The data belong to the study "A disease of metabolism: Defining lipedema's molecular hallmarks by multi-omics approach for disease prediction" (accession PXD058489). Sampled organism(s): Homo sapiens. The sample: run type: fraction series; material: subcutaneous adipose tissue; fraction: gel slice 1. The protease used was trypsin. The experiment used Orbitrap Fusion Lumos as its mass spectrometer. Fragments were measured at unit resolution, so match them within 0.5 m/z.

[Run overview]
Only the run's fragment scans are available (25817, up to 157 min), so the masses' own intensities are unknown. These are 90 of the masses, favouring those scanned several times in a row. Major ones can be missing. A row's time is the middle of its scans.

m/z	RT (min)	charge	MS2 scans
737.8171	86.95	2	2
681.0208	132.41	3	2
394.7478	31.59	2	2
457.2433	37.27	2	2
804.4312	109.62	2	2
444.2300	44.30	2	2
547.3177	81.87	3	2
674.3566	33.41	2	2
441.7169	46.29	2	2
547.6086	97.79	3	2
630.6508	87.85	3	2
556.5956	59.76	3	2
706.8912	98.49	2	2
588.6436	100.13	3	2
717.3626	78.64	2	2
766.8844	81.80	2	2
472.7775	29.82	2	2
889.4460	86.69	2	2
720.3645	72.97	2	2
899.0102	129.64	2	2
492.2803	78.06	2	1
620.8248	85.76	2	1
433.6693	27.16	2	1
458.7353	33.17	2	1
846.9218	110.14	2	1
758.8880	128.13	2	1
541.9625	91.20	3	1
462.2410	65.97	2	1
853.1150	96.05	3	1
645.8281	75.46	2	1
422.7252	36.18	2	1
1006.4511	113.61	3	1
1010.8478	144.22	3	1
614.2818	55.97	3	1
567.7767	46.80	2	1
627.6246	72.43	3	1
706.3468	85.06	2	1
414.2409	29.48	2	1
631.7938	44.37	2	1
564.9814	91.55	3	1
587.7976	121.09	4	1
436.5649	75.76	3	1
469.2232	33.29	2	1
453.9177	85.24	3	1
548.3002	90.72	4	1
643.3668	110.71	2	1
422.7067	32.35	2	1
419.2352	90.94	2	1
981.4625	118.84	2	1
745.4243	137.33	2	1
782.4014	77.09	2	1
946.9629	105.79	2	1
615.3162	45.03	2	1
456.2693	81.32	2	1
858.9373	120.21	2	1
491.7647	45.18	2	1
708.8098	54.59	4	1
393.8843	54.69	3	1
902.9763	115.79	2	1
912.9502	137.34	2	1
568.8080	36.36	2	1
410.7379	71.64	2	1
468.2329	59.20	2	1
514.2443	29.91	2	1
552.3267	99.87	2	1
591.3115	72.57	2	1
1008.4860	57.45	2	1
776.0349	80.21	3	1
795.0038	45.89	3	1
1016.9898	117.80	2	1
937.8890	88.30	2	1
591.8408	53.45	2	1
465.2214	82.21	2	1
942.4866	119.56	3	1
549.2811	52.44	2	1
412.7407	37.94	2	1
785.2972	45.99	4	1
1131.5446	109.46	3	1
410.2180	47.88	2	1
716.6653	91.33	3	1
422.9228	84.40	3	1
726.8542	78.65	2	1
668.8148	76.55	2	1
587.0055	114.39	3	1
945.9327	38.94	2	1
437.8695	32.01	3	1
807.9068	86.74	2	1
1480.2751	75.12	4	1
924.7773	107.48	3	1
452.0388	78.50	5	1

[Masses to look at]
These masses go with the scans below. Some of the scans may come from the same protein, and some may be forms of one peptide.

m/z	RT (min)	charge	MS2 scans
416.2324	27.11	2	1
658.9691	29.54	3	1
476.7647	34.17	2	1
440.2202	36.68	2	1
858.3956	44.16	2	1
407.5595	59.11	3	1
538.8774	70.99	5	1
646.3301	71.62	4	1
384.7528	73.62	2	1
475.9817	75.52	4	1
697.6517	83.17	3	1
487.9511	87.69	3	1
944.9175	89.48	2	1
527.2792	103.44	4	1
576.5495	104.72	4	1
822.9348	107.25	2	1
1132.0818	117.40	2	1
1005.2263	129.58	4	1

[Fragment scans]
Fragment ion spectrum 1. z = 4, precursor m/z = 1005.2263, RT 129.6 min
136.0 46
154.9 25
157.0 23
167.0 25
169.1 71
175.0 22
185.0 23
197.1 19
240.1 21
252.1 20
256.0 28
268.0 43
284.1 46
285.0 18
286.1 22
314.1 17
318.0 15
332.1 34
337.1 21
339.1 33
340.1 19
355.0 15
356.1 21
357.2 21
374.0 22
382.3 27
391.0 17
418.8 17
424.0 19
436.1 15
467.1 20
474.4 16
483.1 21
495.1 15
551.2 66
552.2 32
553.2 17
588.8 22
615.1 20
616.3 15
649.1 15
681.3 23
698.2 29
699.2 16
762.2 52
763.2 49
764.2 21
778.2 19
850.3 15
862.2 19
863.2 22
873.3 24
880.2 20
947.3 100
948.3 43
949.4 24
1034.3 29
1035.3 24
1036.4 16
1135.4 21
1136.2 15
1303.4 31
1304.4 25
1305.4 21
Annotated peaks: 175.0 -> y(1)+ +R, 197.1 -> y(3)++ +AF, 551.2 -> y(5)+ +SA, 763.2 -> y(7)+ +PD, 850.3 -> y(8)+ +S, 947.3 -> y(9)+ +P, 1034.3 -> y(10)+ +S, 1135.4 -> y(11)+ +T, 1303.4 -> y(13)+ +PA, 374.0 -> b(4)+, 880.2 -> b(9)+, 157.0 -> y(1)-H2O+, 356.1 -> b(4)-H2O+, 862.2 -> b(9)-H2O+, 863.2 -> b(9)-NH3+, 136.0 -> imm Y, 552.2 -> y(5)+ M+1, 764.2 -> y(7)+ M+1, 948.3 -> y(9)+ M+1, 1035.3 -> y(10)+ M+1, 1136.2 -> y(11)+ M+1, 1304.4 -> y(13)+ M+1
Ranked matches:
- QSSASGYQAPSTPSFPVSPAYYPGLSSPATSPSPDSAAFR	0.90
Source protein: Tensin-1 (TNS1, Q9HBL0)

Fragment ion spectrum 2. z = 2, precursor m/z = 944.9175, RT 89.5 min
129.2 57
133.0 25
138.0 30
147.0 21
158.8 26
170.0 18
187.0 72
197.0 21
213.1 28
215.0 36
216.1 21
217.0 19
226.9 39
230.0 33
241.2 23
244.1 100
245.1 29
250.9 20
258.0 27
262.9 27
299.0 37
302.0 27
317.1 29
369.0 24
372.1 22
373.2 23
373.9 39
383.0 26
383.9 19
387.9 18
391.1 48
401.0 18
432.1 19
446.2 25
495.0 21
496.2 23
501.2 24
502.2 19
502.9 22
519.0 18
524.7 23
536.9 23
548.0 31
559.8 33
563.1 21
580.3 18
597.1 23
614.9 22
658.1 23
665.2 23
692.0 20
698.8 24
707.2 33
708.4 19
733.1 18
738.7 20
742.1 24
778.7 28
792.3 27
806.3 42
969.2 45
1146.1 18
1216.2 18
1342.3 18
Annotated peaks: 147.0 -> y(1)+ +K, 244.1 -> y(2)+ +P, 391.1 -> y(3)+ +F, 707.2 -> y(6)+ +STQ, 806.3 -> y(7)+ +V, 187.0 -> b(2)+ +GE, 302.0 -> b(3)+ +D, 373.2 -> y(3)-H2O+, 501.2 -> y(4)-H2O+, 708.4 -> y(6)+ M+1
Ranked matches:
- GEDQEM(+15.99)DVYVSTQFPK	0.99
Source protein: Aldehyde oxidase (AOX1, Q06278)

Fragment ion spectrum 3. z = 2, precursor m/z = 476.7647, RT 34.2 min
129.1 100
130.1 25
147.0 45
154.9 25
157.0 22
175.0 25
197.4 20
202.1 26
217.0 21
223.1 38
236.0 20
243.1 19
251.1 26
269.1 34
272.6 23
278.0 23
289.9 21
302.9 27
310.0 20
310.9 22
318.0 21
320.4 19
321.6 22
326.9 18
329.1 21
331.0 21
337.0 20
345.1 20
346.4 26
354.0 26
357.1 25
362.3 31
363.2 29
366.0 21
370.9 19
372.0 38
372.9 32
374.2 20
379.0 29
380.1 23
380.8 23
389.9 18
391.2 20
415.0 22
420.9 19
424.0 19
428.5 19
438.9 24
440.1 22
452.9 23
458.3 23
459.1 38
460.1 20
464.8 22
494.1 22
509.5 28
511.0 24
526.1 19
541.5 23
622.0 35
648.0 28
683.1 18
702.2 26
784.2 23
Annotated peaks: none made
Ranked matches: unidentified

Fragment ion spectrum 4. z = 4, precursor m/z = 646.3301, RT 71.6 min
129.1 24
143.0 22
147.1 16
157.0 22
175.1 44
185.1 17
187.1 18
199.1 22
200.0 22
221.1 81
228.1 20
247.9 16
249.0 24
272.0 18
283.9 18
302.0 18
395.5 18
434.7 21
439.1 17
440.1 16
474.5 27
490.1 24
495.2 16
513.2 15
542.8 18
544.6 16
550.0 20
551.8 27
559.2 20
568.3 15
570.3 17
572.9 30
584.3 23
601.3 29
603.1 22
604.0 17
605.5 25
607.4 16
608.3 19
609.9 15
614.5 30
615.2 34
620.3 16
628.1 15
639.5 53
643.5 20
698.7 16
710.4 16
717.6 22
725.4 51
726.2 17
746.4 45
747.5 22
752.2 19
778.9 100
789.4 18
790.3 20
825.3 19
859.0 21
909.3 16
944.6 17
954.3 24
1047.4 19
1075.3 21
Annotated peaks: 175.1 -> y(1)+ +R, 639.5 -> y(11)++, 725.4 -> y(13)++ +GD, 789.4 -> y(14)++ +K, 825.3 -> y(15)++ +A, 954.3 -> y(17)++ +EE, 1047.4 -> y(19)++ +GE, 1075.3 -> y(20)++ +G, 746.4 -> y(21)+++ +S, 778.9 -> y(22)+++ +P, 249.0 -> b(2)+ +TF, 490.1 -> b(5)+ +PSG, 157.0 -> y(1)-H2O+, 584.3 -> y(5)-H2O+, 221.1 -> a(2)+
Ranked matches:
- TFPSGGEEEAKGDAHLRPTSLVQR	0.99
Source protein: 182 kDa tankyrase-1-binding protein (TNKS1BP1, Q9C0C2)

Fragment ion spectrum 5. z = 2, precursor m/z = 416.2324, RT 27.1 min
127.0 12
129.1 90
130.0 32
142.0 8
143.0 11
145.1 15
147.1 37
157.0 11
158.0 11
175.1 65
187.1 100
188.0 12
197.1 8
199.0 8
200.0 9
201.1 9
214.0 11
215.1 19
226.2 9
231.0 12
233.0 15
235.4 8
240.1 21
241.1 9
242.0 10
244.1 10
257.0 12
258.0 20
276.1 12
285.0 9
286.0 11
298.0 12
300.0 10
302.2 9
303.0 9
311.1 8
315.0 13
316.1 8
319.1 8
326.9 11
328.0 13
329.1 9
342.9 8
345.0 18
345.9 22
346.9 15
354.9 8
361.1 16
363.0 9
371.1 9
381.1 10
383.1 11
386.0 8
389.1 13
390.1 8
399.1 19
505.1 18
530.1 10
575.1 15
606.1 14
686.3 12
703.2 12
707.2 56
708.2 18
Annotated peaks: 147.1 -> y(1)+ +K, 276.1 -> y(2)+ +E, 389.1 -> y(3)+ +L, 575.1 -> y(5)+ +AD, 703.2 -> y(6)+ +Q, 257.0 -> b(2)+ +KQ, 328.0 -> b(3)+ +A, 129.1 -> y(1)-H2O+, 258.0 -> y(2)-H2O+, 371.1 -> y(3)-H2O+, 311.1 -> b(3)-NH3+, 300.0 -> a(3)+
Ranked matches:
- KQADLEK	0.99
Source protein: Myosin-11 (MYH11, P35749)

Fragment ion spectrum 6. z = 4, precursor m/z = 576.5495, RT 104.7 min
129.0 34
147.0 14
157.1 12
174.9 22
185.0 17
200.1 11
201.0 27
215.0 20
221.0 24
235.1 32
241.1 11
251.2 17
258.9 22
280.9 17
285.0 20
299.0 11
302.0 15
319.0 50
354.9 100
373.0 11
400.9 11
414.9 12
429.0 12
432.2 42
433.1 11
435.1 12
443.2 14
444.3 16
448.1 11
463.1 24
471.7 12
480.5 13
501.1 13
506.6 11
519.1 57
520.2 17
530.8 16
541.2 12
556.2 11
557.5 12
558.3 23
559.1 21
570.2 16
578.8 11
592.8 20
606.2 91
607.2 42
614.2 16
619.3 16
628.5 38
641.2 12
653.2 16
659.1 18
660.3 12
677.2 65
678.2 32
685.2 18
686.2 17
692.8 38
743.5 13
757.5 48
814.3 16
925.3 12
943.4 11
Annotated peaks: 174.9 -> y(1)+ +R, 319.0 -> y(3)+ +SG, 432.2 -> y(4)+ +L, 519.1 -> y(5)+ +S, 606.2 -> y(6)+ +S, 677.2 -> y(7)+ +A, 129.0 -> b(2)++ +KQ, 443.2 -> b(4)+ +AD, 556.2 -> b(5)+ +L, 685.2 -> b(6)+ +E, 471.7 -> b(8)++ +KE, 592.8 -> b(10)++ +EL, 628.5 -> b(11)++ +A, 692.8 -> b(12)++ +E, 757.5 -> b(13)++ +E, 814.3 -> b(14)++ +L, 215.0 -> y(2)-NH3+, 302.0 -> y(3)-NH3+, 925.3 -> b(8)-NH3+, 619.3 -> b(11)-H2O++, 433.1 -> y(4)+ M+1, 520.2 -> y(5)+ M+1, 607.2 -> y(6)+ M+1, 678.2 -> y(7)+ M+1
Ranked matches:
- KQADLEKEELAEELASSLSGR	0.99
Source protein: Myosin-11 (MYH11, P35749)

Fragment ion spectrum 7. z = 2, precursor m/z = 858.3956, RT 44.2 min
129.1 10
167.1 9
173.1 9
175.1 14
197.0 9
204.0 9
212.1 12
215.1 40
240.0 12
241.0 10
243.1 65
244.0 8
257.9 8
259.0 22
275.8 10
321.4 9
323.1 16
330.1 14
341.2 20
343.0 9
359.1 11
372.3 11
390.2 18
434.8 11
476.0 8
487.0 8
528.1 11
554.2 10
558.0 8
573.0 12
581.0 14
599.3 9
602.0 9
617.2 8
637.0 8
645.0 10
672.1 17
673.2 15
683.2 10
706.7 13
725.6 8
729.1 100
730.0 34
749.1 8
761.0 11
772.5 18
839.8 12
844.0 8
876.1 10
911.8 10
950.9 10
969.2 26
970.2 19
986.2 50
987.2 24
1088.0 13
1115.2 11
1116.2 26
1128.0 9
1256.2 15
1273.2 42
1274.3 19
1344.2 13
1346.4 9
Annotated peaks: 175.1 -> y(1)+ +R, 275.8 -> y(2)+ +T, 390.2 -> y(4)+ +GG, 672.1 -> y(7)+ +GPQ, 729.1 -> y(8)+ +G, 986.2 -> y(10)+ +QE, 1115.2 -> y(11)+ +E, 558.0 -> y(11)++, 1273.2 -> y(13)+ +GT, 1344.2 -> y(14)+ +A, 243.1 -> b(2)+ +IE, 257.9 -> y(2)-H2O+, 259.0 -> y(2)-NH3+, 1256.2 -> y(13)-NH3+, 215.1 -> a(2)+, 573.0 -> a(6)+, 969.2 -> b(9)-H2O+ or y(10)-NH3+, 1274.3 -> y(13)+ M+1
Ranked matches:
- IEEAGTEQEGGPQGGTR	0.99
Source protein: KN motif and ankyrin repeat domain-containing protein 4 (KANK4, Q5T7N3)

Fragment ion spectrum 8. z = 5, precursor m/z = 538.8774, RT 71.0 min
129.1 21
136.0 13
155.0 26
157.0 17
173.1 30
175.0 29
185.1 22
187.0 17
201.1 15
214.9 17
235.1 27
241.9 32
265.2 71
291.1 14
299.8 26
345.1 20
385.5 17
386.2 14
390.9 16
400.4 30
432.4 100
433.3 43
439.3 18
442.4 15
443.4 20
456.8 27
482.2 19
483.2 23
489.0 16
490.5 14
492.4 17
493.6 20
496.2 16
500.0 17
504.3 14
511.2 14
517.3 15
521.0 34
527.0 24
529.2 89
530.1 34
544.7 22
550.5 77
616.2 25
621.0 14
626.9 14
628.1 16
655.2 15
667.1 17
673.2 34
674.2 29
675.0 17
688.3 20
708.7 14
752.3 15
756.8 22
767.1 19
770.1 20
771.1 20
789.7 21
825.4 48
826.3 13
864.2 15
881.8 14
Annotated peaks: 175.0 -> y(1)+ +R, 345.1 -> y(3)+ +LG, 432.4 -> y(4)+ +S, 529.2 -> y(5)+ +P, 265.2 -> y(5)++, 616.2 -> y(6)+ +S, 673.2 -> y(7)+ +G, 235.1 -> b(2)+ +HP, 500.0 -> b(5)+ +GAH, 628.1 -> b(6)+ +Q, 400.4 -> b(8)++ +GN, 456.8 -> b(9)++ +L, 492.4 -> b(10)++ +A, 621.0 -> b(13)++ +SGL, 789.7 -> b(16)++ +HSN, 825.4 -> b(17)++ +A, 550.5 -> b(17)+++, 511.2 -> y(5)-H2O+, 752.3 -> y(8)-H2O+, 482.2 -> b(5)-H2O+, 530.1 -> y(5)+ M+1
Ranked matches:
- HPGAHQGNLASGLHSNAIASPGSPSLGR	0.99
Source protein: Tensin-1 (TNS1, Q9HBL0)

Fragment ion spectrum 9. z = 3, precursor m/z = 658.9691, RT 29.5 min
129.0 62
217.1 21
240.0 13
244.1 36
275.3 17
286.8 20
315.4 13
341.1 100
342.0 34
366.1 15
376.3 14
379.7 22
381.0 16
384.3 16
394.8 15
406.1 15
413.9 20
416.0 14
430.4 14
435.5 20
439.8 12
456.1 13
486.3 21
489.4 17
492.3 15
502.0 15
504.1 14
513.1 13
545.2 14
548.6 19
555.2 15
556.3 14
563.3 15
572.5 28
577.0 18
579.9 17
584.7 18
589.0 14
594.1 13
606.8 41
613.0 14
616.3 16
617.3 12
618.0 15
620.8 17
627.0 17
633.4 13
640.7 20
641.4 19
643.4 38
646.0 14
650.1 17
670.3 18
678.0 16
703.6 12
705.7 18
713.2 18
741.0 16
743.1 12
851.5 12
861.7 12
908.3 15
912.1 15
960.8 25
Annotated peaks: 244.1 -> y(2)+ +PK, 341.1 -> y(3)+ +P, 456.1 -> y(4)+ +D, 713.2 -> y(6)+ +EK, 217.1 -> b(2)+ +TD, 129.0 -> y(1)-H2O+, 513.1 -> b(5)-H2O+
Ranked matches:
- TDAKDQSSQGDEEKDPPK	0.90
Source protein: KN motif and ankyrin repeat domain-containing protein 4 (KANK4, Q5T7N3)

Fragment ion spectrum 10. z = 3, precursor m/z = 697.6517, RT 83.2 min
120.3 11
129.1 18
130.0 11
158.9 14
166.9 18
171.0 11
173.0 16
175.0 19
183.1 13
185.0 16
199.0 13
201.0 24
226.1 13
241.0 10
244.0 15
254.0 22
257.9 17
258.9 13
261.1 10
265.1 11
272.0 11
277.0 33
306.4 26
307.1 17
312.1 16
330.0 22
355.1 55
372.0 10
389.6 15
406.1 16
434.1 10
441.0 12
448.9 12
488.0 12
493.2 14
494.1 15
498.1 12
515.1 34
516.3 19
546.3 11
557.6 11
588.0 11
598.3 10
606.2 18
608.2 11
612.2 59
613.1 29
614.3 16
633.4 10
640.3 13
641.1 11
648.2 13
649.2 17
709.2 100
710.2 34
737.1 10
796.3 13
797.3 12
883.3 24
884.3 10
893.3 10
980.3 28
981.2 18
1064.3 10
Annotated peaks: 175.0 -> y(1)+ +R, 515.1 -> y(5)+, 612.2 -> y(6)+ +P, 709.2 -> y(7)+ +P, 355.1 -> y(7)++, 796.3 -> y(8)+ +S, 883.3 -> y(9)+ +S, 980.3 -> y(10)+ +P, 201.0 -> b(2)+ +EA, 606.2 -> b(5)+ +FEE, 737.1 -> b(6)+ +M, 648.2 -> b(12)++, 498.1 -> y(5)-NH3+, 330.0 -> b(3)-H2O+, 588.0 -> b(5)-H2O+, 173.0 -> a(2)+, 710.2 -> y(7)+ M+1, 884.3 -> y(9)+ M+1
Ranked matches:
- EAFEEMEGTSPSSPPPSGVR	0.99
Source protein: Tensin-1 (TNS1, Q9HBL0)

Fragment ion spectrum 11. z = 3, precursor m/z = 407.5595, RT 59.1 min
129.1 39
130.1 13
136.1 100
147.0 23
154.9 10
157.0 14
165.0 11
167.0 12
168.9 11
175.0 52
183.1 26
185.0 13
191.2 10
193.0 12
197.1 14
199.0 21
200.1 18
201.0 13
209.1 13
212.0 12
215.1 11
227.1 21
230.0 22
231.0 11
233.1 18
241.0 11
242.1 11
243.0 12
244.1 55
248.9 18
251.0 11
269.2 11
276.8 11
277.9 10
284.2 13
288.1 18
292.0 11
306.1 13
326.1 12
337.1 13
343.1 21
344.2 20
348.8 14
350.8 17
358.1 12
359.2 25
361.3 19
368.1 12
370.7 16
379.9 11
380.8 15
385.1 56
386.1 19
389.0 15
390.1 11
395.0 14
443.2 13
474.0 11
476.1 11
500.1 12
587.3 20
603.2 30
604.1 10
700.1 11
Annotated peaks: 175.0 -> y(1)+ +R, 288.1 -> y(2)+ +L, 385.1 -> y(3)+ +P, 587.3 -> y(5)+ +SD, 230.0 -> b(2)+ +KT, 358.1 -> b(3)+ +Q, 361.3 -> b(6)++ +IYS, 157.0 -> y(1)-H2O+, 136.1 -> imm Y, 386.1 -> y(3)+ M+1
Ranked matches:
- KTQIYSDPLR	0.99
Source protein: Dedicator of cytokinesis protein 11 (DOCK11, Q5JSL3)

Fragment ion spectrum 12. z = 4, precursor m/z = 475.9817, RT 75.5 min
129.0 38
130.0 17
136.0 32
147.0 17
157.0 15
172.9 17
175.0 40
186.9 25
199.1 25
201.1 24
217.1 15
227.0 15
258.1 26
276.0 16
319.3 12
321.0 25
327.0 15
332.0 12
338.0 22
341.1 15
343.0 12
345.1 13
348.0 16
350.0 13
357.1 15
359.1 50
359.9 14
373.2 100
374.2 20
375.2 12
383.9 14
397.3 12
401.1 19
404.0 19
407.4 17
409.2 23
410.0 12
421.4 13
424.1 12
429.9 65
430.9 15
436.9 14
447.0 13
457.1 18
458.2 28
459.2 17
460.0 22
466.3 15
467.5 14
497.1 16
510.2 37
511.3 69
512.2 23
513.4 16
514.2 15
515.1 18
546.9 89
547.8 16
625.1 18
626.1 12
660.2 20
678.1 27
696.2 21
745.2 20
Annotated peaks: 175.0 -> y(1)+ +R, 338.0 -> y(2)+ +Y, 409.2 -> y(3)+ +A, 510.2 -> y(4)+ +T, 625.1 -> y(5)+ +D, 745.2 -> b(6)+, 373.2 -> b(6)++, 429.9 -> b(7)++ +I, 546.9 -> b(9)++ +YA, 511.3 -> b(8)++ or b(4)+, 136.0 -> imm Y
Ranked matches:
- HEM(+15.99)PPHIYAIADTAYR	0.99
Source protein: Myosin-11 (MYH11, P35749)

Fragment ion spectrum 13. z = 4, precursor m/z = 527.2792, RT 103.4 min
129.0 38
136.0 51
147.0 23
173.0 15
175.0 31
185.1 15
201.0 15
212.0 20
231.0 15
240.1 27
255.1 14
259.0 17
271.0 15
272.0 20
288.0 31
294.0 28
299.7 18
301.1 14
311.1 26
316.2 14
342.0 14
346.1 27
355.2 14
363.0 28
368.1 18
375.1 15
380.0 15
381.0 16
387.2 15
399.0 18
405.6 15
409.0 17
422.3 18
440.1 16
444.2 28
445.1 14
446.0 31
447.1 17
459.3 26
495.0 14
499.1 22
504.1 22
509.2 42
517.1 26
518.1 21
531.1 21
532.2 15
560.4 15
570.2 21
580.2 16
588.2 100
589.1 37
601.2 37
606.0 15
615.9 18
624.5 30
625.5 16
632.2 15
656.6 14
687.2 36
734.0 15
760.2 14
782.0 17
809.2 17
Annotated peaks: 175.0 -> y(1)+ +R, 272.0 -> y(2)+ +P, 444.2 -> y(4)+ +AT, 531.1 -> y(5)+ +S, 588.2 -> y(6)+ +G, 687.2 -> y(7)+ +V, 355.2 -> b(3)+ +KLL, 316.2 -> b(5)++ +EM(+15.99), 509.2 -> b(8)++ +EEQ, 580.2 -> b(10)++ +AA, 570.2 -> y(6)-H2O+, 760.2 -> b(6)+ or b(13)++, 589.1 -> y(6)+ M+1
Ranked matches:
- KLLEM(+15.99)EEQAAFLVGSATPR	0.99
Source protein: Amine oxidase [copper-containing] 3 (AOC3, Q16853)

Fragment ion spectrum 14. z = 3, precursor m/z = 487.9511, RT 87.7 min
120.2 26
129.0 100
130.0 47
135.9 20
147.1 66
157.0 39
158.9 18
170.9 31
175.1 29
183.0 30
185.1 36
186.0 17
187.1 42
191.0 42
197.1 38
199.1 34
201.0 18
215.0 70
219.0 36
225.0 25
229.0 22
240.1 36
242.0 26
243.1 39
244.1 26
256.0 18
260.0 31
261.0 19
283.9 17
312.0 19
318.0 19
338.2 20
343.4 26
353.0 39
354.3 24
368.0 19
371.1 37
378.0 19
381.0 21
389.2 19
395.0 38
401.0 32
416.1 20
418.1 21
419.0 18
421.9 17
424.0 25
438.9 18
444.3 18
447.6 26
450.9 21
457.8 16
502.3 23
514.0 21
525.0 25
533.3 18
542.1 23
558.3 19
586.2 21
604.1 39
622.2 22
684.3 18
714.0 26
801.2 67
Annotated peaks: 147.1 -> y(1)+ +K, 260.0 -> y(2)+ +L, 389.2 -> y(3)+ +E, 502.3 -> y(4)+ +L, 353.0 -> y(6)++ +TT, 801.2 -> y(7)+ +P, 401.0 -> y(7)++, 622.2 -> y(11)++, 219.0 -> b(2)+ +FA, 129.0 -> y(1)-H2O+, 242.0 -> y(2)-H2O+, 201.0 -> b(2)-H2O+, 191.0 -> a(2)+, 586.2 -> y(10)++ or y(5)-NH3+
Ranked matches:
- FAALEKPTTLELK via the M+1 peak	0.90
Source protein: Spectrin beta chain, erythrocytic (SPTB, P11277)

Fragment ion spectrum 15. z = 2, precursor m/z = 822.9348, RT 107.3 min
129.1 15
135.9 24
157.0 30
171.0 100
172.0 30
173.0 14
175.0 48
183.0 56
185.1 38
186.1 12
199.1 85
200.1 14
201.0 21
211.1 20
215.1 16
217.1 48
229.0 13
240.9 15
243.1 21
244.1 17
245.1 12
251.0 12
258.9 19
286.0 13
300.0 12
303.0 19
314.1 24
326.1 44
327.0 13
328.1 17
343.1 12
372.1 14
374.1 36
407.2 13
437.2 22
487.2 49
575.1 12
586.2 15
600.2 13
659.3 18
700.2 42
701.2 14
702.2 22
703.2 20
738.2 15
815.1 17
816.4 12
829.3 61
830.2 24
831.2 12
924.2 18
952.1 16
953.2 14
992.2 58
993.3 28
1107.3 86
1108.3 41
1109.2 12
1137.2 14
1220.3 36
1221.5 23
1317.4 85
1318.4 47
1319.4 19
Annotated peaks: 175.0 -> y(1)+ +R, 303.0 -> y(2)+ +Q, 374.1 -> y(3)+ +A, 487.2 -> y(4)+ +I, 586.2 -> y(5)+ +V, 700.2 -> y(6)+ +N, 829.3 -> y(7)+ +E, 992.2 -> y(8)+ +Y, 1107.3 -> y(9)+ +D, 1220.3 -> y(10)+ +L, 1317.4 -> y(11)+ +P, 659.3 -> y(11)++, 199.1 -> b(2)+ +VV, 328.1 -> b(3)+ +E, 157.0 -> y(1)-H2O+, 286.0 -> y(2)-NH3+, 407.2 -> b(4)-H2O+, 171.0 -> a(2)+, 300.0 -> a(3)+, 135.9 -> imm Y, 701.2 -> y(6)+ M+1, 830.2 -> y(7)+ M+1, 993.3 -> y(8)+ M+1, 1108.3 -> y(9)+ M+1, 1221.5 -> y(10)+ M+1, 1318.4 -> y(11)+ M+1
Ranked matches:
- VVEPLDYENVIAQR	0.99
Source protein: Dedicator of cytokinesis protein 11 (DOCK11, Q5JSL3)

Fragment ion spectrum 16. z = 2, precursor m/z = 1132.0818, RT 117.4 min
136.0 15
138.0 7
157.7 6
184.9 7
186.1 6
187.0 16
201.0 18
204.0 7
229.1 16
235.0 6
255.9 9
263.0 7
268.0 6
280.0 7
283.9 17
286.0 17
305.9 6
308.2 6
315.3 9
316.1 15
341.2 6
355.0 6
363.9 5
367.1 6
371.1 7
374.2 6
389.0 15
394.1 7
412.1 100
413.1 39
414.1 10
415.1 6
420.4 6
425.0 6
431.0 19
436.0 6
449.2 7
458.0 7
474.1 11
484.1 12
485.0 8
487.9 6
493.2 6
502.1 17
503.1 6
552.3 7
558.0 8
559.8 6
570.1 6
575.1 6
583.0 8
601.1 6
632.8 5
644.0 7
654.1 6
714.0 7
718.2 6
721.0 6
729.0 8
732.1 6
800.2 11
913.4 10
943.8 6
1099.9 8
Annotated peaks: none made
Ranked matches: unassigned

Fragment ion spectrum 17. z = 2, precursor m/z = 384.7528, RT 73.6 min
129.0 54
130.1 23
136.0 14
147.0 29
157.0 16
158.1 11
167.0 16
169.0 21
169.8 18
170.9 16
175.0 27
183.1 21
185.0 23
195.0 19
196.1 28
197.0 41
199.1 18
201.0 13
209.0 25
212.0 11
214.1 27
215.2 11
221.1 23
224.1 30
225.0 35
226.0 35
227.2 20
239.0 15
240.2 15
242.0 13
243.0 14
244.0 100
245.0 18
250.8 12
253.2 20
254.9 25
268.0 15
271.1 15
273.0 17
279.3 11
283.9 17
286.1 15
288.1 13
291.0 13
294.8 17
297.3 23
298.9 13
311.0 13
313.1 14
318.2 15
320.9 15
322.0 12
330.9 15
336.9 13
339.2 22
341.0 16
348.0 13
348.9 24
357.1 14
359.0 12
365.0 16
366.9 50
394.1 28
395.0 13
Annotated peaks: none made
Ranked matches: no peptide assigned

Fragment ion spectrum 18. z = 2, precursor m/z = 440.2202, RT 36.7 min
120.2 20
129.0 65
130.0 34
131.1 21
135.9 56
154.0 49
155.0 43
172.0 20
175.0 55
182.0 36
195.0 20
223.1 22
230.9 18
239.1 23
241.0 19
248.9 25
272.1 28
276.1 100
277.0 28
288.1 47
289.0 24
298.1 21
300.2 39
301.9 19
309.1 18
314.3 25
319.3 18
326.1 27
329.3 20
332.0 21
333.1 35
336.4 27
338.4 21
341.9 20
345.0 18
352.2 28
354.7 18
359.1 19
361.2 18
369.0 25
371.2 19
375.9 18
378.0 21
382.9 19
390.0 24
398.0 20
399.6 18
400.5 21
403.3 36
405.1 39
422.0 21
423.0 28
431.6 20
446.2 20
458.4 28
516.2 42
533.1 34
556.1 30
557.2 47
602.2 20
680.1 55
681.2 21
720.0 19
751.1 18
Annotated peaks: 175.0 -> y(1)+ +R, 276.1 -> y(2)+ +T, 405.1 -> y(3)+ +E, 533.1 -> y(4)+ +Q, 680.1 -> y(5)+ +F, 751.1 -> y(6)+ +A, 182.0 -> b(2)-H2O+, 172.0 -> a(2)+, 681.2 -> y(5)+ M+1
Ranked matches:
- QAFQETR	0.99
Source protein: Adenylate cyclase type 6 (ADCY6, O43306) (or a close relative)

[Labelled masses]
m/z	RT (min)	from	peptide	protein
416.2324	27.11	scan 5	KQADLEK	MYH11
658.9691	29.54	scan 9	TDAKDQSSQGDEEKDPPK	KANK4
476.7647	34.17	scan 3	unassigned	-
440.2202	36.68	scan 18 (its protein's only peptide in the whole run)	QAFQETR	ADCY6 (or a close relative) (rests on one peptide)
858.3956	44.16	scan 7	IEEAGTEQEGGPQGGTR	KANK4
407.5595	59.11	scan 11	KTQIYSDPLR	DOCK11
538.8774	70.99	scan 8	HPGAHQGNLASGLHSNAIASPGSPSLGR	TNS1
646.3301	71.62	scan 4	TFPSGGEEEAKGDAHLRPTSLVQR	TNKS1BP1
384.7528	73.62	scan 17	unassigned	-
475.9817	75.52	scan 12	HEM(+15.99)PPHIYAIADTAYR	MYH11
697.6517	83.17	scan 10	EAFEEMEGTSPSSPPPSGVR	TNS1
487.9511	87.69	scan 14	FAALEKPTTLELK via the M+1 peak	SPTB
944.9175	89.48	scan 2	GEDQEM(+15.99)DVYVSTQFPK	AOX1
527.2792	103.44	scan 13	KLLEM(+15.99)EEQAAFLVGSATPR	AOC3
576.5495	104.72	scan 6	KQADLEKEELAEELASSLSGR	MYH11
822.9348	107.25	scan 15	VVEPLDYENVIAQR	DOCK11
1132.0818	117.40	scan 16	unassigned	-
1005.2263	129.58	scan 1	QSSASGYQAPSTPSFPVSPAYYPGLSSPATSPSPDSAAFR	TNS1

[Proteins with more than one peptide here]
- Scans 1, 8 and 10: 3 peptides of Tensin-1 (TNS1, Q9HBL0). These scans cover residues 1076-1095, 1379-1406 and 1443-1482 of its 1839 residues.
- Scans 5, 6 and 12: 3 peptides of Myosin-11 (MYH11, P35749). These scans cover residues 148-163 and 1704-1724 of its 1972 residues.
- Scans 7 and 9: 2 peptides of KN motif and ankyrin repeat domain-containing protein 4 (KANK4, Q5T7N3). These scans cover residues 4-21 and 501-517 of its 995 residues.
- Scans 11 and 15: 2 peptides of Dedicator of cytokinesis protein 11 (DOCK11, Q5JSL3). These scans cover residues 39-62 of its 2073 residues.